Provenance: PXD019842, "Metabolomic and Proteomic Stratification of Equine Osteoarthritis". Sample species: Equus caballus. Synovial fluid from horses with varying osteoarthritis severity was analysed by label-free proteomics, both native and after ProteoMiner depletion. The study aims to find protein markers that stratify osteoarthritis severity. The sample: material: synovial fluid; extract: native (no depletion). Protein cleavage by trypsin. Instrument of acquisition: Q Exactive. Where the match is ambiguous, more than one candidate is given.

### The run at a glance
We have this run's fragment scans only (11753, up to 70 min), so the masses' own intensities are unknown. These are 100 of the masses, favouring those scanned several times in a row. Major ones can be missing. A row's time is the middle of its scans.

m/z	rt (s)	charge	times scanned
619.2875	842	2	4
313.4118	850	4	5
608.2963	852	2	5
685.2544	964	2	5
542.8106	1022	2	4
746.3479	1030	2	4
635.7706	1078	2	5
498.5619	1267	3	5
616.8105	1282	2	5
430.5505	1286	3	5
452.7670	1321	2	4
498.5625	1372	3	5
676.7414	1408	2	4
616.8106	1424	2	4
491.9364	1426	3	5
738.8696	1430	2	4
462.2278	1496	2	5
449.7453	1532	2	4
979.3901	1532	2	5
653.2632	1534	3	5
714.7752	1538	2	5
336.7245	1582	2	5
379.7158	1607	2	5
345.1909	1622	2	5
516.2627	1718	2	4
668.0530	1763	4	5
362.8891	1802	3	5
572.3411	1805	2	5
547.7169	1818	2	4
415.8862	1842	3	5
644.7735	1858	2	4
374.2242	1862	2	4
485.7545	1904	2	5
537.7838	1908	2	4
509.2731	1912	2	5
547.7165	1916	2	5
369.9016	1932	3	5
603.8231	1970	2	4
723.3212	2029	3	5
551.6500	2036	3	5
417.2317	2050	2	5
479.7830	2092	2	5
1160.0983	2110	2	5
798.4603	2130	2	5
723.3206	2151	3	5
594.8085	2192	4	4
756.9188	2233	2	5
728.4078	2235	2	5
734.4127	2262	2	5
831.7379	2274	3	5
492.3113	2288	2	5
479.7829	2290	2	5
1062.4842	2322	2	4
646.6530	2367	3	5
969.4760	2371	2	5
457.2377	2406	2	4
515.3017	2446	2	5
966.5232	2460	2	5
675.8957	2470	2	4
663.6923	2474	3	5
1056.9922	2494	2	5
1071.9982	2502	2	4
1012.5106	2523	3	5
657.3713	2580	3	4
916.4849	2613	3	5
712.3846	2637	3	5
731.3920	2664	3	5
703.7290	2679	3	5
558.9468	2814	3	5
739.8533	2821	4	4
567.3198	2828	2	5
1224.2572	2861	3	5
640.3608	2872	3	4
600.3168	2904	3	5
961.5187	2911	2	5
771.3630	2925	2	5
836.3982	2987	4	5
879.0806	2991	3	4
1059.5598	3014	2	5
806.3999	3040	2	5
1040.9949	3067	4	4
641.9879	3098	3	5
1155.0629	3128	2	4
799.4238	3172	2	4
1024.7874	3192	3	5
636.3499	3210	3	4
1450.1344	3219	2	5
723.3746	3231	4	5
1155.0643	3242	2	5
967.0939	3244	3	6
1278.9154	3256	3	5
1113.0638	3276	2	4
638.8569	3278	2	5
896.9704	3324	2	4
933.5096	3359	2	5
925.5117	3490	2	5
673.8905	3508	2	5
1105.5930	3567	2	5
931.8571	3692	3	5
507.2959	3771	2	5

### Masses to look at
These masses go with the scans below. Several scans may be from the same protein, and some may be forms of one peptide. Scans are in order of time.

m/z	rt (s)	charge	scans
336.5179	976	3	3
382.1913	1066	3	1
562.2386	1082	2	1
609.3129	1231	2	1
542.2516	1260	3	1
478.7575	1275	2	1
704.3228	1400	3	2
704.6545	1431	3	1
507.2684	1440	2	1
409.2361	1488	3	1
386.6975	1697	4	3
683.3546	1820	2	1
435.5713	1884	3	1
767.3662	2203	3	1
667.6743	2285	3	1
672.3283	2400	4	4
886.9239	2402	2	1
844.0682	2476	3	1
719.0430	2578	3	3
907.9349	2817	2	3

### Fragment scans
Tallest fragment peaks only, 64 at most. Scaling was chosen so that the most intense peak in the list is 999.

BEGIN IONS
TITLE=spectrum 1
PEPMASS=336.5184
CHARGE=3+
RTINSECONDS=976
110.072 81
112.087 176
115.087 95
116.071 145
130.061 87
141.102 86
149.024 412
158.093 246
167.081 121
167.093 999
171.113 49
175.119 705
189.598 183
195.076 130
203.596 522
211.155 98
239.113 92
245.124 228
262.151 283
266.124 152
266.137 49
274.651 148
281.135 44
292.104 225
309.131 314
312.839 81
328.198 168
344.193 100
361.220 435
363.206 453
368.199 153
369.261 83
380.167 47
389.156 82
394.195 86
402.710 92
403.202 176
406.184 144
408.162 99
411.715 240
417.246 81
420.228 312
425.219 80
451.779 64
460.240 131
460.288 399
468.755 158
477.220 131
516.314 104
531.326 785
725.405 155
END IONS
Peptide matches:
1. APNH[+57.0215]AVVSR (very likely, 90%)
Protein: Serotransferrin (TF, P27425)
Ions assigned:
- imm. H, 110.072
- imm. R-NH3, 112.087
- a2, 141.102
- y1-NH3, 158.093
- int(AV), 171.113
- y1, 175.119
- b4(2+), 239.113
- y2-NH3, 245.124
- y2, 262.151
- int(H[+57.0215]A), 266.124
- int(NH[+57.0215]-CO), 281.135
- int(NH[+57.0215]), 309.131
- y8(3+), 312.839
- y3-NH3, 344.193
- y3, 361.220
- y6(2+), 363.206
- int(NH[+57.0215]A), 380.167
- int(PNH[+57.0215]), 406.184
- y7-NH3(2+), 411.715
- y7(2+), 420.228
- y8-NH3(2+), 460.240
- y4, 460.288
- y8(2+), 468.755
- b4, 477.220
- y5, 531.326
- y6, 725.405

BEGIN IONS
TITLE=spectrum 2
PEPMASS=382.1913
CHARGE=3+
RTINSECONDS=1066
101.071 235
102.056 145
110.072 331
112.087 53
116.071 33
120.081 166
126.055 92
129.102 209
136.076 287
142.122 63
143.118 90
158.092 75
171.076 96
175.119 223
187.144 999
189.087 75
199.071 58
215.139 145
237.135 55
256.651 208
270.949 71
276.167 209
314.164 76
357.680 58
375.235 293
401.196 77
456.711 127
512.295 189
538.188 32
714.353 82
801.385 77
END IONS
Peptide matches:
1. TLESSN[+0.9840]HVTR (near certain, 99%)
Protein: Alpha-2-macroglobulin (A2M, F6RI47)
Ions assigned:
- imm. E, 102.056
- imm. H, 110.072
- imm. R-NH3, 112.087
- y1-NH3, 158.092
- y1, 175.119
- a2, 187.144
- b2, 215.139
- int(HV), 237.135
- y4(2+), 256.651
- y2, 276.167
- y5(2+), 314.164
- y6(2+), 357.680
- y3, 375.235
- y7(2+), 401.196
- y8-H2O(2+), 456.711
- y4, 512.295
- y6, 714.353
- y7, 801.385

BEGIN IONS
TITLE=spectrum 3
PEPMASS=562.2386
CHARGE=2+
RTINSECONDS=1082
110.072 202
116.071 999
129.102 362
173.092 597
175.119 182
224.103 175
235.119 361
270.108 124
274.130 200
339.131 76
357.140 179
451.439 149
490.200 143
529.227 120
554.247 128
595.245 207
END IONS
Peptide matches:
1. HPGSSEPGSDGP (likely, 70%)
2. another sequence or form (long shot, 30%)
Protein: Fibrinogen alpha chain (FGA, A0A3Q2HTG2), if the peptide is right
Ions assigned:
- imm. H, 110.072
- y1, 116.071
- y2, 173.092
- b2, 235.119
- y3-H2O, 270.108
- b3-H2O, 274.130
- y4-H2O, 357.140
- y6, 529.227
- b6, 595.245

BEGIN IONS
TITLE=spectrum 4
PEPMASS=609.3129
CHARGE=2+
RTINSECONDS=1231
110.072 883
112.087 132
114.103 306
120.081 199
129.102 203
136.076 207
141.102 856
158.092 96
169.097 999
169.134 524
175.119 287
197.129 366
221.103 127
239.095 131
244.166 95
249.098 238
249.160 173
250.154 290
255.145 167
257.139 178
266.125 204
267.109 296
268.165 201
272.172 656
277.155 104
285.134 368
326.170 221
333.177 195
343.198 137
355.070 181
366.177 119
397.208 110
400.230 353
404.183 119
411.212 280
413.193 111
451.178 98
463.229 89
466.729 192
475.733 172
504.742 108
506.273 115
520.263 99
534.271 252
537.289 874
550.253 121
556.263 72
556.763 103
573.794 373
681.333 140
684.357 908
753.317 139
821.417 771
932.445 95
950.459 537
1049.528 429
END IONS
Peptide matches:
1. APVEHFHQPR (near certain, 99%)
Protein: Alpha-2-macroglobulin (A2M, F6RI47)
Ions assigned:
- imm. H, 110.072
- imm. R-NH3, 112.087
- imm. F, 120.081
- a2, 141.102
- y1-NH3, 158.092
- b2, 169.097
- int(PV-CO), 169.134
- y1, 175.119
- int(PV), 197.129
- int(EH-H2O), 249.098
- b3-H2O, 250.154
- y2-NH3, 255.145
- int(HF-CO), 257.139
- int(HQ), 266.125
- int(EH), 267.109
- b3, 268.165
- y2, 272.172
- int(HF), 285.134
- int(PVE), 326.170
- int(VEH), 366.177
- b4, 397.208
- y3, 400.230
- y6(2+), 411.212
- int(FHQ), 413.193
- int(PVEH), 463.229
- y7-H2O(2+), 466.729
- y7(2+), 475.733
- a5, 506.273
- y4-NH3, 520.263
- b5, 534.271
- y4, 537.289
- int(HFHQ), 550.253
- y9(2+), 573.794
- b6, 681.333
- y5, 684.357
- y6, 821.417
- y7-H2O, 932.445
- y7, 950.459
- y8, 1049.528

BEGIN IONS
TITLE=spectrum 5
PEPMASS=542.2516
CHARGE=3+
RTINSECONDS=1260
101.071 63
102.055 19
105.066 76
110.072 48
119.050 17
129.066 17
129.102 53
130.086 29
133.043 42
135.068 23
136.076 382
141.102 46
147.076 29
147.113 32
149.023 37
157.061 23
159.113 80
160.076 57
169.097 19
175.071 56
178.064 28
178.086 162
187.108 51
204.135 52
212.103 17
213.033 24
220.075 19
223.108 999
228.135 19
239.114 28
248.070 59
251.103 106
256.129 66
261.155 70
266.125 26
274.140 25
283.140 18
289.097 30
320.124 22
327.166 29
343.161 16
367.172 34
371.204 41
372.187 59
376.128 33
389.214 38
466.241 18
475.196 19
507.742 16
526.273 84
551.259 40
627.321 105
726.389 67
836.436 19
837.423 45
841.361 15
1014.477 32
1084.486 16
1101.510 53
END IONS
Peptide matches: unassigned

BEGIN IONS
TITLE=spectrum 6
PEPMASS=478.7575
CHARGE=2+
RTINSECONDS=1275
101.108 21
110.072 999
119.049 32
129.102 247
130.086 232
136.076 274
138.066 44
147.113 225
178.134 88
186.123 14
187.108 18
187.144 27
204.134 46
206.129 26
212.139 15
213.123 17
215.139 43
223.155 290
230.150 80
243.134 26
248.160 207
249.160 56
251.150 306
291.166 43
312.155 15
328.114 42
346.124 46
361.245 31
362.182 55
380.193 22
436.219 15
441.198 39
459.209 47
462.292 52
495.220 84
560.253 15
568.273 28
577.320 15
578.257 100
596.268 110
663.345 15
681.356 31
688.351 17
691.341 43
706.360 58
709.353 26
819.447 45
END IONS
Peptide matches:
1. HLEDTLTK (near certain, 99%)
Protein: Serpin family A member 1 (SERPINA1, F7CYP1)
Ions assigned:
- imm. K, 101.108
- imm. H, 110.072
- y1-H2O, 129.102
- y1-NH3, 130.086
- y1, 147.113
- int(TL-CO), 187.144
- int(TL), 215.139
- a2, 223.155
- y2-H2O, 230.150
- int(LE), 243.134
- y2, 248.160
- b2, 251.150
- int(EDT-H2O), 328.114
- int(EDT), 346.124
- y3, 361.245
- b3-H2O, 362.182
- b3, 380.193
- int(LEDT), 459.209
- y4, 462.292
- b4, 495.220
- a5, 568.273
- y5, 577.320
- b5-H2O, 578.257
- b5, 596.268
- a6, 681.356
- y6-H2O, 688.351
- b6-H2O, 691.341
- y6, 706.360
- b6, 709.353
- y7, 819.447

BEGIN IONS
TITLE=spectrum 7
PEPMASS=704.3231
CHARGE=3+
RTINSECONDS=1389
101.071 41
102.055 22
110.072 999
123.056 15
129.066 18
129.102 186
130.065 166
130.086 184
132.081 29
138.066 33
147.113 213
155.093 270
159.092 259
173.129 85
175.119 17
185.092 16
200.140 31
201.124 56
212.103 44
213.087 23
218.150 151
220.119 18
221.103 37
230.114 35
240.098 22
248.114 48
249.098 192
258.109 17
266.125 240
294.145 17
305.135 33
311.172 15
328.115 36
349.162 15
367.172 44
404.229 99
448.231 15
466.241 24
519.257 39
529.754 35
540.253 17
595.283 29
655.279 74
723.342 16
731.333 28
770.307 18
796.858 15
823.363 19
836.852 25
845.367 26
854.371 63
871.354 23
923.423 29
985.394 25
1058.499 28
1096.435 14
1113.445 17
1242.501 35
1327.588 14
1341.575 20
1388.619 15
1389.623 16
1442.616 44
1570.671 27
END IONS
Peptide matches:
1. HQTVEQNTDGRNPDDWAK (near certain, 99%)
Protein: Serotransferrin (TF, P27425)
Ions assigned:
- imm. Q, 101.071
- imm. E, 102.055
- imm. H, 110.072
- y1-H2O, 129.102
- y1-NH3, 130.086
- y1, 147.113
- imm. W, 159.092
- int(PD-CO), 185.092
- y2-H2O, 200.140
- y2-NH3, 201.124
- int(NP), 212.103
- int(PD), 213.087
- y2, 218.150
- int(QT), 230.114
- int(EQ-H2O), 240.098
- b2-H2O, 248.114
- b2-NH3, 249.098
- int(EQ), 258.109
- b2, 266.125
- int(PDD), 328.115
- b3-H2O, 349.162
- b3, 367.172
- y3, 404.229
- b4-H2O, 448.231
- b4, 466.241
- y4, 519.257
- y9(2+), 529.754
- b5, 595.283
- b6, 723.342
- y6, 731.333
- b14(2+), 796.858
- y14(2+), 823.363
- b15(2+), 854.371
- y16(2+), 923.423
- y9, 1058.499
- y12, 1388.619
- y12+i, 1389.623

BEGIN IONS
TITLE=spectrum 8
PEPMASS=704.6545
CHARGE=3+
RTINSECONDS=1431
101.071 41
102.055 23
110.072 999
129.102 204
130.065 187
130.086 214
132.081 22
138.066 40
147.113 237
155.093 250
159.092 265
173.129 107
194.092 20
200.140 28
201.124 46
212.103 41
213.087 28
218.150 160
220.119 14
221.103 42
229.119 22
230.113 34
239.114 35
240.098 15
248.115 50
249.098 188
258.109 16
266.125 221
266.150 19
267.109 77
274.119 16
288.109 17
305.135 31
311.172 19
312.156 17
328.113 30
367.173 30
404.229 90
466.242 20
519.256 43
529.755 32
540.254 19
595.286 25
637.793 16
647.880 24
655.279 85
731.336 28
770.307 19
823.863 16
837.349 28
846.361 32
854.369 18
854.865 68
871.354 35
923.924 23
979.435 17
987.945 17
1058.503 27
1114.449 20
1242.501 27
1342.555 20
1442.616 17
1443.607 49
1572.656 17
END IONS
Relative to scan 7, the neutral mass is about 0.99 Da heavier. Shared peaks include scan 7's b5, y1, y2, y3, y4, y6, y9 and y9(2+). Shifted by that mass, divided by the ion's charge: scan 7's b15(2+) to 854.865, y14(2+) to 823.863, y16(2+) to 923.924.
Peptide matches:
1. HQTVEQN[+0.9840]TDGRNPDDWAK (likely, 70%)
2. HQTVEQ[+0.9840]NTDGRNPDDWAK (long shot, 25%)
Protein: Serotransferrin (TF, P27425)
Ions assigned for the first candidate:
- imm. Q, 101.071
- imm. E, 102.055
- imm. H, 110.072
- y1-H2O, 129.102
- y1-NH3, 130.086
- y1, 147.113
- imm. W, 159.092
- y2-H2O, 200.140
- y2-NH3, 201.124
- int(NP), 212.103
- int(PD), 213.087
- y2, 218.150
- int(VE), 229.119
- int(QT), 230.113
- int(EQ-H2O), 240.098
- b2-H2O, 248.115
- b2-NH3, 249.098
- int(EQ), 258.109
- b2, 266.125
- int(PDD), 328.113
- b3, 367.173
- y3, 404.229
- b4, 466.242
- y4, 519.256
- y9(2+), 529.755
- b5, 595.286
- y11(2+), 637.793
- y6, 731.336
- y14(2+), 823.863
- b15(2+), 854.865
- y16(2+), 923.924
- y17-NH3(2+), 979.435
- y17(2+), 987.945
- y9, 1058.503

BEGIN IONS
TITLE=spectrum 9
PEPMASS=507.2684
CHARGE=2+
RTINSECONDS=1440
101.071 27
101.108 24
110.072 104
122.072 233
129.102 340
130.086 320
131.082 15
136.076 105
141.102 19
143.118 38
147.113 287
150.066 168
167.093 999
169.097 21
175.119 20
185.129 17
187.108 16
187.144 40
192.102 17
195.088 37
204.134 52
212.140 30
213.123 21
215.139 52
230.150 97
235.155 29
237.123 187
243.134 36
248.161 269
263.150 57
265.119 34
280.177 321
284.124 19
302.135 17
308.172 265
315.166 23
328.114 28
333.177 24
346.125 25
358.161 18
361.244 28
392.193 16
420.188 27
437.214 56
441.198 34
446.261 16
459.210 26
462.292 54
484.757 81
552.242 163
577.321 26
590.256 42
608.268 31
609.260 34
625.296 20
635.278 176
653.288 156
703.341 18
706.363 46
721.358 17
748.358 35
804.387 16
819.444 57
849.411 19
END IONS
Against scan 6, this peptide measures about 57.02 Da heavier. Shared peaks include scan 6's y1, y2, y3, y4, y5, y6 and y7. Moved by the same mass: scan 6's b2 to 308.172, b3 to 437.214, b4 to 552.242, b5 to 653.288.
Peptide matches:
1. [+57.0215]-HLEDTLTK (likely, 65%)
2. H[+57.0215]LEDTLTK (long shot, 20%)
Protein: Serpin family A member 1 (SERPINA1, F7CYP1)
Ions assigned for the first candidate:
- imm. K, 101.108
- imm. H, 110.072
- y1-H2O, 129.102
- y1-NH3, 130.086
- y1, 147.113
- a1, 167.093
- int(TL-CO), 187.144
- b1, 195.088
- int(TL), 215.139
- y2-H2O, 230.150
- int(LE), 243.134
- y2, 248.161
- a2, 280.177
- b2, 308.172
- int(EDT-H2O), 328.114
- int(EDT), 346.125
- int(LED), 358.161
- y3, 361.244
- b3, 437.214
- int(LEDT), 459.210
- y4, 462.292
- b4, 552.242
- y5, 577.321
- a5, 625.296
- b5-H2O, 635.278
- b5, 653.288
- y6, 706.363
- b6-H2O, 748.358
- y7, 819.444
- b7-H2O, 849.411

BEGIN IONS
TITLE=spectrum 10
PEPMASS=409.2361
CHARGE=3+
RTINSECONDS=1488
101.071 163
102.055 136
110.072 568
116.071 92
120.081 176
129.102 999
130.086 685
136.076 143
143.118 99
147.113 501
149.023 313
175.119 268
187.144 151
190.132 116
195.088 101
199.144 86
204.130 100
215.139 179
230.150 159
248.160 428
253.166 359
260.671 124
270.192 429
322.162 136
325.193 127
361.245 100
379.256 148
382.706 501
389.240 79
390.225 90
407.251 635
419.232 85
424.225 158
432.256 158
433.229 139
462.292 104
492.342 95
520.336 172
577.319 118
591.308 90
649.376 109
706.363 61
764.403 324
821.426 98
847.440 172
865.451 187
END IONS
Relative to scan 6, the neutral mass is about 269.19 Da heavier. Shared peaks include that scan's y1, y2, y3, y4, y5 and y6. Moved by the same mass: that scan's b2 to 520.336 (b4 here), b3 to 649.376 (b5 here), b4 to 764.403 (b6 here), b5 to 865.451 (b7 here).
Peptide matches:
1. LRHLEDTLTK (near certain, 99%)
Protein: a variant or close relative of Serpin family A member 1 (SERPINA1, F7CYP1)
Ions assigned:
- imm. E, 102.055
- imm. H, 110.072
- y2-NH3(2+), 116.071
- y1-H2O, 129.102
- y1-NH3, 130.086
- y1, 147.113
- int(TL-CO), 187.144
- b3(2+), 204.130
- int(TL), 215.139
- y2-H2O, 230.150
- y2, 248.160
- b2-NH3, 253.166
- b4(2+), 260.671
- b2, 270.192
- b5(2+), 325.193
- y3, 361.245
- a3, 379.256
- b6(2+), 382.706
- b3-H2O, 389.240
- b3-NH3, 390.225
- b3, 407.251
- b7-H2O(2+), 424.225
- b7(2+), 433.229
- y4, 462.292
- a4, 492.342
- b4, 520.336
- y5, 577.319
- b5, 649.376
- y6, 706.363
- b6, 764.403
- b7-H2O, 847.440
- b7, 865.451

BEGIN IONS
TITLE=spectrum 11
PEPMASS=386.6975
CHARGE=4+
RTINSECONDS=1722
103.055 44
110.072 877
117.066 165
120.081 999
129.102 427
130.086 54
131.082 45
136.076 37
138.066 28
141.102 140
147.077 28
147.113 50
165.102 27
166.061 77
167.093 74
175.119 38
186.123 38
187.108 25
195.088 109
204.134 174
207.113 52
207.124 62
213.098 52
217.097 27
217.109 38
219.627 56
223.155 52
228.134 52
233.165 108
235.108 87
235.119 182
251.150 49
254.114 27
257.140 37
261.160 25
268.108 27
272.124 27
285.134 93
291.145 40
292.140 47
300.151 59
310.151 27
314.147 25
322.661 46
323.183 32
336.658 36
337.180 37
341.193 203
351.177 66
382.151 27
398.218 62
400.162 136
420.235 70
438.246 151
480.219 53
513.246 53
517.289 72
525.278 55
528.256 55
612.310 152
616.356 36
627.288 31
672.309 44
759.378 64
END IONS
Peptide matches:
1. [+57.0215]-SKDFHLFSSPHGK (toss-up, 45%)
2. SKDFH[+57.0215]LFSSPHGK (long shot, 20%)
3. SK[+57.0215]DFHLFSSPHGK (long shot, 10%)
4. another sequence or form (long shot, 25%)
Protein: Serotransferrin (TF, P27425), if the peptide is right
Ions assigned for the first candidate:
- imm. H, 110.072
- a1, 117.066
- imm. F, 120.081
- y1-H2O, 129.102
- y1-NH3, 130.086
- y1, 147.113
- int(HG-CO), 167.093
- y2-H2O, 186.123
- y2-NH3, 187.108
- int(HG), 195.088
- y2, 204.134
- int(FS-CO), 207.113
- int(PH-CO), 207.124
- int(FS-H2O), 217.097
- y4(2+), 219.627
- int(HL-CO), 223.155
- int(LF-CO), 233.165
- int(FS), 235.108
- int(PH), 235.119
- int(HL), 251.150
- int(SSP-H2O), 254.114
- int(FH-CO), 257.140
- int(LF), 261.160
- int(SSP), 272.124
- int(FH), 285.134
- int(PHG), 292.140
- y3-H2O, 323.183
- b5(2+), 336.658
- y9(3+), 337.180
- y3, 341.193
- int(FHL), 398.218
- int(DFH), 400.162
- y4-H2O, 420.235
- y4, 438.246
- int(DFHL), 513.246
- y5, 525.278
- int(KDFH), 528.256
- y6, 612.310
- b5, 672.309
- y7, 759.378

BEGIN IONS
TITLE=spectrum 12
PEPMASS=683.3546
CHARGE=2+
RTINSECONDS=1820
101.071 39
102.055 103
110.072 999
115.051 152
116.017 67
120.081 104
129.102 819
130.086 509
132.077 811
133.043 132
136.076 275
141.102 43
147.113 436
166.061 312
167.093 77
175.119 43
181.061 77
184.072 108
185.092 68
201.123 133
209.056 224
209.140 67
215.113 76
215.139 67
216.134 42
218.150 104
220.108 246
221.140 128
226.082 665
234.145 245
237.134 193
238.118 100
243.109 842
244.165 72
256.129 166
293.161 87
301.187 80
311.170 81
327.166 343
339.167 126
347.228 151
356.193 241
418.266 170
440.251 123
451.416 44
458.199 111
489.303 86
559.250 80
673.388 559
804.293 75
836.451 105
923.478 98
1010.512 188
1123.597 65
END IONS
Peptide matches:
1. NQLSSYPSAALSK (near certain, 99%)
Protein: Chondroadherin (CHAD, A0A9L0TS53)
Ions assigned:
- imm. Q, 101.071
- y1-H2O, 129.102
- y1-NH3, 130.086
- imm. Y, 136.076
- y1, 147.113
- int(PS), 185.092
- int(LS), 201.123
- a2, 215.113
- y2-H2O, 216.134
- b2-NH3, 226.082
- y2, 234.145
- int(PSA-H2O), 238.118
- b2, 243.109
- int(PSA), 256.129
- int(PSAA), 327.166
- b3-NH3, 339.167
- y3, 347.228
- b3, 356.193
- y4, 418.266
- int(PSAAL), 440.251
- y5, 489.303
- y7, 673.388
- y8, 836.451
- y9, 923.478
- y10, 1010.512
- y11, 1123.597

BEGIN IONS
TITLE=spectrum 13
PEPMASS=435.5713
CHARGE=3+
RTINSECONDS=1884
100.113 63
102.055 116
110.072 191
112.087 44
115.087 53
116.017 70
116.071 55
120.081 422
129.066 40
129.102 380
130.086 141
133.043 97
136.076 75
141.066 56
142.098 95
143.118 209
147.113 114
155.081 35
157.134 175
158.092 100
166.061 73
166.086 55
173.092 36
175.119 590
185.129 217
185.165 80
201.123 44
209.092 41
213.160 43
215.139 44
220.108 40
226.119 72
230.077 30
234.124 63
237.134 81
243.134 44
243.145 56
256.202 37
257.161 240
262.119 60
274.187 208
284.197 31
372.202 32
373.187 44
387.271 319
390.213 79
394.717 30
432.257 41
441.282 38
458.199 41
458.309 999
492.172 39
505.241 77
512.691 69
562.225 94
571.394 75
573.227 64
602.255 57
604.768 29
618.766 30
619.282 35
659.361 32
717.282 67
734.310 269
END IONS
Peptide matches:
1. KNFDNDIALVR (near certain, 99%)
Protein: Complement C1s subcomponent (C1S, A0A9L0SXE9)
Ions assigned:
- imm. R-NH3, 112.087
- imm. F, 120.081
- int(IA-CO), 157.134
- y1-NH3, 158.092
- y1, 175.119
- int(IA), 185.129
- int(LV-CO), 185.165
- int(LV), 213.160
- b2-NH3, 226.119
- int(DN), 230.077
- int(NF-CO), 234.124
- b2, 243.145
- y2-NH3, 257.161
- int(NF), 262.119
- y2, 274.187
- int(ALV), 284.197
- b3-H2O, 372.202
- b3-NH3, 373.187
- y3, 387.271
- b3, 390.213
- y4-NH3, 441.282
- y4, 458.309
- int(FDND), 492.172
- b4, 505.241
- y5, 571.394
- b5-NH3, 602.255
- b5, 619.282
- b6-NH3, 717.282
- b6, 734.310

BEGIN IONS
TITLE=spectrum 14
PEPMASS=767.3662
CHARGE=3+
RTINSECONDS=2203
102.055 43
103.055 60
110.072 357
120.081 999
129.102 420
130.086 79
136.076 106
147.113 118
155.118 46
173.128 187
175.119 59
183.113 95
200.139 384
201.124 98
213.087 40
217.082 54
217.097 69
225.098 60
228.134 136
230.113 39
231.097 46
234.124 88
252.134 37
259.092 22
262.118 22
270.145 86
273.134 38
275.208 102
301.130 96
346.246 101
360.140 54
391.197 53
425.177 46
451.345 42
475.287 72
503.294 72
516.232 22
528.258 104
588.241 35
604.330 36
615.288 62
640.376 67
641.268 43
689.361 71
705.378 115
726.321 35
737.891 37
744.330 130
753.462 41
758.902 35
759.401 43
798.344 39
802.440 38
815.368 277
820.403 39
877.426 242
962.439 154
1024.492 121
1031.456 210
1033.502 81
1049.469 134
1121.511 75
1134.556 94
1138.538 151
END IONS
Peptide matches:
1. NLYHSEAFSINFGDTEEAKK (near certain, 99%)
Protein: Serpin family A member 1 (SERPINA1, F7CYP1)
Ions assigned:
- imm. E, 102.055
- imm. H, 110.072
- imm. F, 120.081
- y1-H2O, 129.102
- y1-NH3, 130.086
- imm. Y, 136.076
- y1, 147.113
- int(SI-CO), 173.128
- int(SI-H2O), 183.113
- a2, 200.139
- int(SI), 201.124
- int(TE-H2O), 213.087
- int(SE), 217.082
- int(HS), 225.098
- b2, 228.134
- int(TE), 231.097
- int(NF-CO), 234.124
- int(EE), 259.092
- int(NF), 262.118
- int(YH-CO), 273.134
- y2, 275.208
- int(YH), 301.130
- y3, 346.246
- int(TEE), 360.140
- b3, 391.197
- int(HSEA), 425.177
- y4, 475.287
- b9-H2O(2+), 516.232
- b4, 528.258
- y5, 604.330
- b5, 615.288
- y6, 705.378
- b6-H2O, 726.321
- b6, 744.330
- b7, 815.368
- y7, 820.403
- y8, 877.426
- b8, 962.439
- y9, 1024.492
- b9-H2O, 1031.456
- b9, 1049.469
- y10-NH3, 1121.511
- y10, 1138.538

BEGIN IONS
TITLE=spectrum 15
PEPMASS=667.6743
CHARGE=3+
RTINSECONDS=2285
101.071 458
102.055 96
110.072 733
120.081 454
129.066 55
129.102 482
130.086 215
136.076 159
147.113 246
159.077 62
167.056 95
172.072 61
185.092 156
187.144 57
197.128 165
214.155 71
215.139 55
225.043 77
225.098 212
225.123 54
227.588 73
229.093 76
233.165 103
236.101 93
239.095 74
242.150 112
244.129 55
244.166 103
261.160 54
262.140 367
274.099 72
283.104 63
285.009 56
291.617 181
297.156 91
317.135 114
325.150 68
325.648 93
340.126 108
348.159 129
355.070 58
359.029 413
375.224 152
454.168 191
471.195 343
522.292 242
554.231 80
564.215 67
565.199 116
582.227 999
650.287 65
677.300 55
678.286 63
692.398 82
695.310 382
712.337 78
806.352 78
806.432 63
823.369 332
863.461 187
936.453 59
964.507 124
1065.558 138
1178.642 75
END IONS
Peptide matches:
1. HSDNQLQLTTGNGLFIDK (near certain, 99%)
Protein: Serpin family A member 1 (SERPINA1, F7CYP1)
Ions assigned:
- imm. Q, 101.071
- imm. H, 110.072
- imm. F, 120.081
- y1-H2O, 129.102
- y1-NH3, 130.086
- y1, 147.113
- int(TG), 159.077
- int(GN), 172.072
- int(LT-CO), 187.144
- int(LT-H2O), 197.128
- int(QL-CO), 214.155
- int(LT), 215.139
- b2, 225.098
- b4(2+), 227.588
- int(GNG), 229.093
- int(LF-CO), 233.165
- int(QL), 242.150
- y2-H2O, 244.129
- int(LF), 261.160
- y2, 262.140
- b5-NH3(2+), 283.104
- b5(2+), 291.617
- b3, 340.126
- b6(2+), 348.159
- y3, 375.224
- b4, 454.168
- y4, 522.292
- a5, 554.231
- b5-H2O, 564.215
- b5-NH3, 565.199
- b5, 582.227
- b6-H2O, 677.300
- b6-NH3, 678.286
- y6, 692.398
- b6, 695.310
- b7, 823.369
- y8, 863.461
- b8, 936.453
- y9, 964.507
- y10, 1065.558
- y11, 1178.642

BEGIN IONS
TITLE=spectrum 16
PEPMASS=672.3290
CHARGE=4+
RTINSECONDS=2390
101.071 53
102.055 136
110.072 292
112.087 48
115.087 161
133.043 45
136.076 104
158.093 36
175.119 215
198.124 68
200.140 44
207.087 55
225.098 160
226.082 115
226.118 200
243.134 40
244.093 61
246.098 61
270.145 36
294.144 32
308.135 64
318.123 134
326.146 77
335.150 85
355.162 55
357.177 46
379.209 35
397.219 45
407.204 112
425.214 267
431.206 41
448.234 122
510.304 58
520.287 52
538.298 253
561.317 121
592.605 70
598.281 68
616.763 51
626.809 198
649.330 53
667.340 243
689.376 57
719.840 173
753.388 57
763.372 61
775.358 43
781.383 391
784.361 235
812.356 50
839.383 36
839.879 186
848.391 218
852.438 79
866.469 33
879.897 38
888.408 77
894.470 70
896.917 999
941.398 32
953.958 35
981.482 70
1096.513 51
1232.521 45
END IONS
Peptide matches:
1. HSTVLENLPQEADRDEYQLLC[+57.0215]R (near certain, 99%)
Protein: Serotransferrin (TF, P27425)
Ions assigned:
- imm. Q, 101.071
- imm. E, 102.055
- imm. H, 110.072
- imm. R-NH3, 112.087
- imm. C(cam), 133.043
- imm. Y, 136.076
- y1-NH3, 158.093
- y1, 175.119
- int(PQ-CO), 198.124
- b2-H2O, 207.087
- b2, 225.098
- int(EN-H2O), 226.082
- int(PQ), 226.118
- int(LE), 243.134
- int(EN), 244.093
- b3-H2O, 308.135
- y2-NH3, 318.123
- b3, 326.146
- y2, 335.150
- int(PQE), 355.162
- int(LEN), 357.177
- a4, 397.219
- b4-H2O, 407.204
- b4, 425.214
- y3-NH3, 431.206
- y3, 448.234
- a5, 510.304
- b5-H2O, 520.287
- b5, 538.298
- y4, 561.317
- y14(3+), 598.281
- y9(2+), 626.809
- b6-H2O, 649.330
- b6, 667.340
- y5, 689.376
- y11(2+), 719.840
- a7, 753.388
- b7-H2O, 763.372
- y12-H2O(2+), 775.358
- b7, 781.383
- y12(2+), 784.361
- y13-H2O(2+), 839.383
- y13-NH3(2+), 839.879
- y13(2+), 848.391
- y6, 852.438
- a8, 866.469
- y14-NH3(2+), 888.408
- b8, 894.470
- y14(2+), 896.917
- y7, 981.482
- y8, 1096.513

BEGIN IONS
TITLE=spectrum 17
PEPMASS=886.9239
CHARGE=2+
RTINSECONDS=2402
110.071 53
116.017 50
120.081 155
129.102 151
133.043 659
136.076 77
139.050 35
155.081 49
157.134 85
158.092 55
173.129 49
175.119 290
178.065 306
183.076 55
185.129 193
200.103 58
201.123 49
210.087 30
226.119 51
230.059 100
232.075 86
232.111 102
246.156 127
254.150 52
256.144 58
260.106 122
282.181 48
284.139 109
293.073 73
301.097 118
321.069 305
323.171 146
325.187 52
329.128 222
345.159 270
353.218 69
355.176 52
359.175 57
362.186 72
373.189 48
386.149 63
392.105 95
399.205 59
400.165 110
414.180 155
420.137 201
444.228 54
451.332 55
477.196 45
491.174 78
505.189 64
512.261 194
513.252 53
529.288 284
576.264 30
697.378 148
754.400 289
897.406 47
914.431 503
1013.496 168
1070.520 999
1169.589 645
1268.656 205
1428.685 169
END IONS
Peptide matches:
1. LAC[+57.0215]C[+57.0215]VVGVC[+57.0215]GPAPWAR (near certain, 99%)
Protein: Superoxide dismutase [Cu-Zn] (SOD3, A0A9L0SUY6)
Ions assigned:
- imm. C(cam), 133.043
- int(GP), 155.081
- a2, 157.134
- y1-NH3, 158.092
- y1, 175.119
- b2, 185.129
- int(GPA), 226.119
- int(AC[+57.0215]), 232.075
- int(C[+57.0215]V-CO), 232.111
- y2, 246.156
- int(PW-CO), 256.144
- int(C[+57.0215]V), 260.106
- int(PW), 284.139
- int(C[+57.0215]C[+57.0215]-CO), 293.073
- int(C[+57.0215]C[+57.0215]), 321.069
- int(GPAP), 323.171
- b3, 345.159
- int(APW), 355.176
- int(C[+57.0215]VV), 359.175
- int(C[+57.0215]GPA), 386.149
- int(AC[+57.0215]C[+57.0215]), 392.105
- int(VC[+57.0215]GP), 414.180
- int(C[+57.0215]C[+57.0215]V), 420.137
- a4, 477.196
- int(AC[+57.0215]C[+57.0215]V), 491.174
- b4, 505.189
- y4-NH3, 512.261
- y4, 529.288
- y6, 697.378
- y7, 754.400
- y8-NH3, 897.406
- y8, 914.431
- y9, 1013.496
- y10, 1070.520
- y11, 1169.589
- y12, 1268.656
- y13, 1428.685

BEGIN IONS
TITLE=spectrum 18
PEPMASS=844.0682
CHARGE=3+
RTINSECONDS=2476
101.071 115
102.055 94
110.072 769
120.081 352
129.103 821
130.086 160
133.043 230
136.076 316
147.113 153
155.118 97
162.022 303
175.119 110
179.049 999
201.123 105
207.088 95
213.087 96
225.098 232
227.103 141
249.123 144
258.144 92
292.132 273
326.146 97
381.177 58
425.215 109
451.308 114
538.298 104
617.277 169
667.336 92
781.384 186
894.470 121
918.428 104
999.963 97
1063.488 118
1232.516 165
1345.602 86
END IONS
Compared with scan 16, the neutral mass is about 156.10 Da lighter. Shared peaks include scan 16's b2, b3, b4, b5, b6, b7 and b8. Moved by the same mass: scan 16's y2 to 179.049 (y1 here), y3 to 292.132 (y2 here).
Peptide matches:
1. HSTVLENLPQEADRDEYQLLC[+57.0215] (near certain, 99%)
Protein: Serotransferrin (TF, P27425)
Ions assigned:
- imm. Q, 101.071
- imm. E, 102.055
- imm. H, 110.072
- imm. C(cam), 133.043
- imm. Y, 136.076
- y1, 179.049
- int(TV), 201.123
- b2-H2O, 207.088
- b2, 225.098
- y2, 292.132
- b3, 326.146
- b4, 425.215
- b5, 538.298
- b6, 667.336
- b7, 781.384
- b8, 894.470
- b18(2+), 1063.488

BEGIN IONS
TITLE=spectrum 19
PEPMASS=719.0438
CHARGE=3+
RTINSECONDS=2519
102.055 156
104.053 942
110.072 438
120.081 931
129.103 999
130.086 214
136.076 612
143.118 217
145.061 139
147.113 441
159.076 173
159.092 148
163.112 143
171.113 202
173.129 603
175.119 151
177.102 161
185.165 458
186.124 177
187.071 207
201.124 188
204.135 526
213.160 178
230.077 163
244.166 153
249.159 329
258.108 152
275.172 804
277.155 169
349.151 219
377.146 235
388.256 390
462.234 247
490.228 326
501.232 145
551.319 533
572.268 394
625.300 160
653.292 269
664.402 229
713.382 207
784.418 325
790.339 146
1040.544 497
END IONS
Peptide matches:
1. IVKGEADAMSLDGGFIYIAGK (near certain, 99%)
Protein: Serotransferrin (TF, P27425)
Ions assigned:
- imm. E, 102.055
- imm. M, 104.053
- imm. F, 120.081
- y1-H2O, 129.103
- y1-NH3, 130.086
- imm. Y, 136.076
- y1, 147.113
- int(GE-CO), 159.076
- int(SL-CO), 173.129
- a2, 185.165
- y2-H2O, 186.124
- int(GE), 187.071
- int(SL), 201.124
- y2, 204.135
- b2, 213.160
- int(DGG), 230.077
- int(IY-CO), 249.159
- int(GEA), 258.108
- y3, 275.172
- int(IY), 277.155
- int(DGGF), 377.146
- y4, 388.256
- y5, 551.319
- y6, 664.402
- b7, 713.382
- b8, 784.418
- y10, 1040.544

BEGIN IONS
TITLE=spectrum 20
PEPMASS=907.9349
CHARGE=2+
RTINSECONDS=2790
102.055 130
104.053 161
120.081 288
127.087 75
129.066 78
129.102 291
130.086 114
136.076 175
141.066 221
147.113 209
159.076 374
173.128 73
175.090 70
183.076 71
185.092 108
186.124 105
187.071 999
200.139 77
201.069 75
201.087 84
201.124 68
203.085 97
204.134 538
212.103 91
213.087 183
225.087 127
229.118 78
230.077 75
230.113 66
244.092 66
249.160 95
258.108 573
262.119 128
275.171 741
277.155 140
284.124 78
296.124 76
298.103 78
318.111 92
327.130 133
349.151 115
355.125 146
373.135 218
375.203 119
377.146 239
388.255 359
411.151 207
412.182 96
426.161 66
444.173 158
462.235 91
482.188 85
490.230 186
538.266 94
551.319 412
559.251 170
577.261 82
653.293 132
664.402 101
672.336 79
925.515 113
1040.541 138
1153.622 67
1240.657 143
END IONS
Compared with scan 19, this peptide measures about 340.25 Da lighter. Shared peaks include that scan's y1, y2, y3, y4, y5, y6 and y10. Shifted by that mass: that scan's b7 to 373.135 (b4 here), b8 to 444.173 (b5 here).
Peptide matches:
1. GEADAMSLDGGFIYIAGK (near certain, 99%)
Protein: Serotransferrin (TF, P27425)
Ions assigned:
- imm. E, 102.055
- imm. M, 104.053
- imm. F, 120.081
- int(AG), 129.066
- y1-H2O, 129.102
- y1-NH3, 130.086
- imm. Y, 136.076
- y1, 147.113
- a2, 159.076
- int(SL-CO), 173.128
- int(AM-CO), 175.090
- int(EA-H2O), 183.076
- y2-H2O, 186.124
- b2, 187.071
- int(EA), 201.087
- int(SL), 201.124
- int(AM), 203.085
- y2, 204.134
- int(LD), 229.118
- int(DGG), 230.077
- a3, 230.113
- int(IY-CO), 249.160
- b3, 258.108
- int(GGF), 262.119
- y3, 275.171
- int(IY), 277.155
- int(DAM), 318.111
- b4-H2O, 355.125
- b4, 373.135
- int(GGFI), 375.203
- int(DGGF), 377.146
- y4, 388.255
- b5-H2O, 426.161
- b5, 444.173
- y5, 551.319
- y6, 664.402
- y9, 925.515
- y10, 1040.541
- y11, 1153.622
- y12, 1240.657

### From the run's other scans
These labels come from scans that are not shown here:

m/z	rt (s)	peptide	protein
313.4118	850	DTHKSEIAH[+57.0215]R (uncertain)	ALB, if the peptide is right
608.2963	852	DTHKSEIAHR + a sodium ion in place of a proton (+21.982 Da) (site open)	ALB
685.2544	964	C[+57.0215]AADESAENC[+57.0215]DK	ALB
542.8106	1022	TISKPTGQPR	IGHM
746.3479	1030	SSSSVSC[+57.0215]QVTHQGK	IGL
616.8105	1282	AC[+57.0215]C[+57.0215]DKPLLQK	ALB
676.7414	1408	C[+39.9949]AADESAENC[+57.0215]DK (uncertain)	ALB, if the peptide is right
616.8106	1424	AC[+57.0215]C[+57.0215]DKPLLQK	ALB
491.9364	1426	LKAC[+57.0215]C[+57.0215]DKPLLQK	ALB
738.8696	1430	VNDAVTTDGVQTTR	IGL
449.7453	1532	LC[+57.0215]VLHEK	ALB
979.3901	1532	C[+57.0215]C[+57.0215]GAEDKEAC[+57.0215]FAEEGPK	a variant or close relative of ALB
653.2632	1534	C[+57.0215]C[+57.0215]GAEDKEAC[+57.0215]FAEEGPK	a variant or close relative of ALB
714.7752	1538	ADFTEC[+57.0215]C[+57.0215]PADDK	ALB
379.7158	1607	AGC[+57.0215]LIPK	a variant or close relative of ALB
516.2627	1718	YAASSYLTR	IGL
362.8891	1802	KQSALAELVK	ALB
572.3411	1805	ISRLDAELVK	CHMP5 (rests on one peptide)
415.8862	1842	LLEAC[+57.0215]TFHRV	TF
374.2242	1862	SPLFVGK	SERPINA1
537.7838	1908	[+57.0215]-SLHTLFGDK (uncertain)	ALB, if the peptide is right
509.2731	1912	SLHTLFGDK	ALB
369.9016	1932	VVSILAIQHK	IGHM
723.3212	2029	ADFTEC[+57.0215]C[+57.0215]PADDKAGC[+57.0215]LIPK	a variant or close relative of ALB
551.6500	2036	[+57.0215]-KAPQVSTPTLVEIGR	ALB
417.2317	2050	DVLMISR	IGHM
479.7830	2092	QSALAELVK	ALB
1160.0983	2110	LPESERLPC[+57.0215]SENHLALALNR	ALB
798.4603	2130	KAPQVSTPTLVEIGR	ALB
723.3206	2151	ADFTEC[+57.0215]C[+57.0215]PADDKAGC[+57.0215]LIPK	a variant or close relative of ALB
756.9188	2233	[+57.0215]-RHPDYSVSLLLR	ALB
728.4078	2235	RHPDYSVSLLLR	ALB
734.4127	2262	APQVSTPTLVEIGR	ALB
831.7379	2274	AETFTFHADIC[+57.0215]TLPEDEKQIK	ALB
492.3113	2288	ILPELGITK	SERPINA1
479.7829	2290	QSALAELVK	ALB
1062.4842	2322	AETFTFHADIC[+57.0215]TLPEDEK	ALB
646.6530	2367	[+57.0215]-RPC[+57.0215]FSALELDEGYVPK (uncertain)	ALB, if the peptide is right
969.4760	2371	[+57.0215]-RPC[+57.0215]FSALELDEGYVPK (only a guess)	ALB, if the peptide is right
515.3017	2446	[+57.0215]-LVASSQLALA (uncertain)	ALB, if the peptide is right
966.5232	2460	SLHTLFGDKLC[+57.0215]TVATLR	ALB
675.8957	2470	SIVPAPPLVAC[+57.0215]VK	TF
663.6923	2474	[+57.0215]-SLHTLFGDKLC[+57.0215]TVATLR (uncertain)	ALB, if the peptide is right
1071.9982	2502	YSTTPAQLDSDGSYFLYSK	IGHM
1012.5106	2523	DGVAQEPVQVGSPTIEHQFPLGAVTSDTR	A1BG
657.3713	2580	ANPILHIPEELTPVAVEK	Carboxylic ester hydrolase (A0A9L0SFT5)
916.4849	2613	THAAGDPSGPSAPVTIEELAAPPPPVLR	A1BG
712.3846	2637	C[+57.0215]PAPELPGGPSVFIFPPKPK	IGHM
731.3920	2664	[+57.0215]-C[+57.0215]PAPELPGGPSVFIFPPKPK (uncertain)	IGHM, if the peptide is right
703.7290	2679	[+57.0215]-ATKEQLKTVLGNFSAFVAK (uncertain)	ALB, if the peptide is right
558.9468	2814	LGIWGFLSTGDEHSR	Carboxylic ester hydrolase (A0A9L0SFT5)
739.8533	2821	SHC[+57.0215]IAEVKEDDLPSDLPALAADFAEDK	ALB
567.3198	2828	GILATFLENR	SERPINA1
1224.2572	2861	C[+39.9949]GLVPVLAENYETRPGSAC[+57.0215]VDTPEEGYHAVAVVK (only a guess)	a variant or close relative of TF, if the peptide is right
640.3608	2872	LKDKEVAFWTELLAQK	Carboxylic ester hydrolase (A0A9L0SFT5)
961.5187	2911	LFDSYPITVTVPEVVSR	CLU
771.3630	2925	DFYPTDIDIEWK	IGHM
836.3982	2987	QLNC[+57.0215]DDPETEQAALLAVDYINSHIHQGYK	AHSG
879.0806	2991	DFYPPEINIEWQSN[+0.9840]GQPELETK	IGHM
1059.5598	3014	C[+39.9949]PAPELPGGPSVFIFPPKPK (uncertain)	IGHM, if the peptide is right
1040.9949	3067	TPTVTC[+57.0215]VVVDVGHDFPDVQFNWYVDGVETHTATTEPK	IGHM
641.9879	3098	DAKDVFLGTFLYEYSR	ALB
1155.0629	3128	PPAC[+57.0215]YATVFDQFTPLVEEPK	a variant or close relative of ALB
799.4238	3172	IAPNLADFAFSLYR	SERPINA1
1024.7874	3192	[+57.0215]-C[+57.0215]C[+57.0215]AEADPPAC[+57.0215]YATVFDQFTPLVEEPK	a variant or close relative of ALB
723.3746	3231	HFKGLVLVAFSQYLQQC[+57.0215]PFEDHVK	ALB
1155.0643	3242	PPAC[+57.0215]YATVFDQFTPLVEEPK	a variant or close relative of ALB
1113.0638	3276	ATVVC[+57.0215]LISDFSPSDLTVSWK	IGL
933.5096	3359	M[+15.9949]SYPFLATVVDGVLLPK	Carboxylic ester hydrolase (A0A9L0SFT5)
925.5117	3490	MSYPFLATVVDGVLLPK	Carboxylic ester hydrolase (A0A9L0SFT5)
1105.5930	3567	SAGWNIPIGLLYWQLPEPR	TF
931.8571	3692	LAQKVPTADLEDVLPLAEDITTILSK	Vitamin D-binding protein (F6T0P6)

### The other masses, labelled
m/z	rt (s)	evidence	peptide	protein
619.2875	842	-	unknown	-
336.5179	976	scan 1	APNH[+57.0215]AVVSR	TF
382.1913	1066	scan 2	TLESSN[+0.9840]HVTR	A2M
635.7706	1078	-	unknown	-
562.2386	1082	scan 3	HPGSSEPGSDGP (uncertain)	FGA, if the peptide is right
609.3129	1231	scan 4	APVEHFHQPR	A2M
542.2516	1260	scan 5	unknown	-
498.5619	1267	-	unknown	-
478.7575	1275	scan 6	HLEDTLTK	SERPINA1
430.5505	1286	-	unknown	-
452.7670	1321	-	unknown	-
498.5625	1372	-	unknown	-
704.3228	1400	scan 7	HQTVEQNTDGRNPDDWAK	TF
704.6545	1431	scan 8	HQTVEQN[+0.9840]TDGRNPDDWAK (site uncertain)	TF
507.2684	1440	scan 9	[+57.0215]-HLEDTLTK (site uncertain)	SERPINA1
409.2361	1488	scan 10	LRHLEDTLTK	a variant or close relative of SERPINA1
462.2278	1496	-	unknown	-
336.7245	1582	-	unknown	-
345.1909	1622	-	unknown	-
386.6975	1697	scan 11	[+57.0215]-SKDFHLFSSPHGK (only a guess)	TF, if the peptide is right
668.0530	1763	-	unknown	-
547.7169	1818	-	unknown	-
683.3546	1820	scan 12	NQLSSYPSAALSK	CHAD
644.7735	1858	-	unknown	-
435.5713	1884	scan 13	KNFDNDIALVR	C1S
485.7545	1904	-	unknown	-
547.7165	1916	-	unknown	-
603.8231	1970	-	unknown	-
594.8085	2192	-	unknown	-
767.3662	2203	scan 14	NLYHSEAFSINFGDTEEAKK	SERPINA1
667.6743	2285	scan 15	HSDNQLQLTTGNGLFIDK	SERPINA1
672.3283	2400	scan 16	HSTVLENLPQEADRDEYQLLC[+57.0215]R	TF
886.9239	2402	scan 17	LAC[+57.0215]C[+57.0215]VVGVC[+57.0215]GPAPWAR	SOD3
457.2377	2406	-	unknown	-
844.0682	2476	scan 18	HSTVLENLPQEADRDEYQLLC[+57.0215]	TF
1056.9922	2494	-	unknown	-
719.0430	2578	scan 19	IVKGEADAMSLDGGFIYIAGK	TF
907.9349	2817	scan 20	GEADAMSLDGGFIYIAGK	TF
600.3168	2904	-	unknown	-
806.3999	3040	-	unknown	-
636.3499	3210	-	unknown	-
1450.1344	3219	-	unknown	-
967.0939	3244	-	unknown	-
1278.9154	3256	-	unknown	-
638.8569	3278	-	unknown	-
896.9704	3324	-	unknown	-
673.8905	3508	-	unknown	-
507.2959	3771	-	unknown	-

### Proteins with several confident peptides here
- Scans 1, 7, 8, 16, 18, 19 and 20: 6 peptides of Serotransferrin (TF, P27425). These scans cover residues 228-249, 402-422, 562-579 and 609-617 of its 706 residues. Scan 11 may belong here too.
- Scans 2 and 4: 2 peptides of Alpha-2-macroglobulin (A2M, F6RI47). These scans cover residues 1194-1203 and 1400-1409 of its 1476 residues.
- Scans 6, 9, 10, 14 and 15: 4 peptides of Serpin family A member 1 (SERPINA1, F7CYP1) or of its close relatives.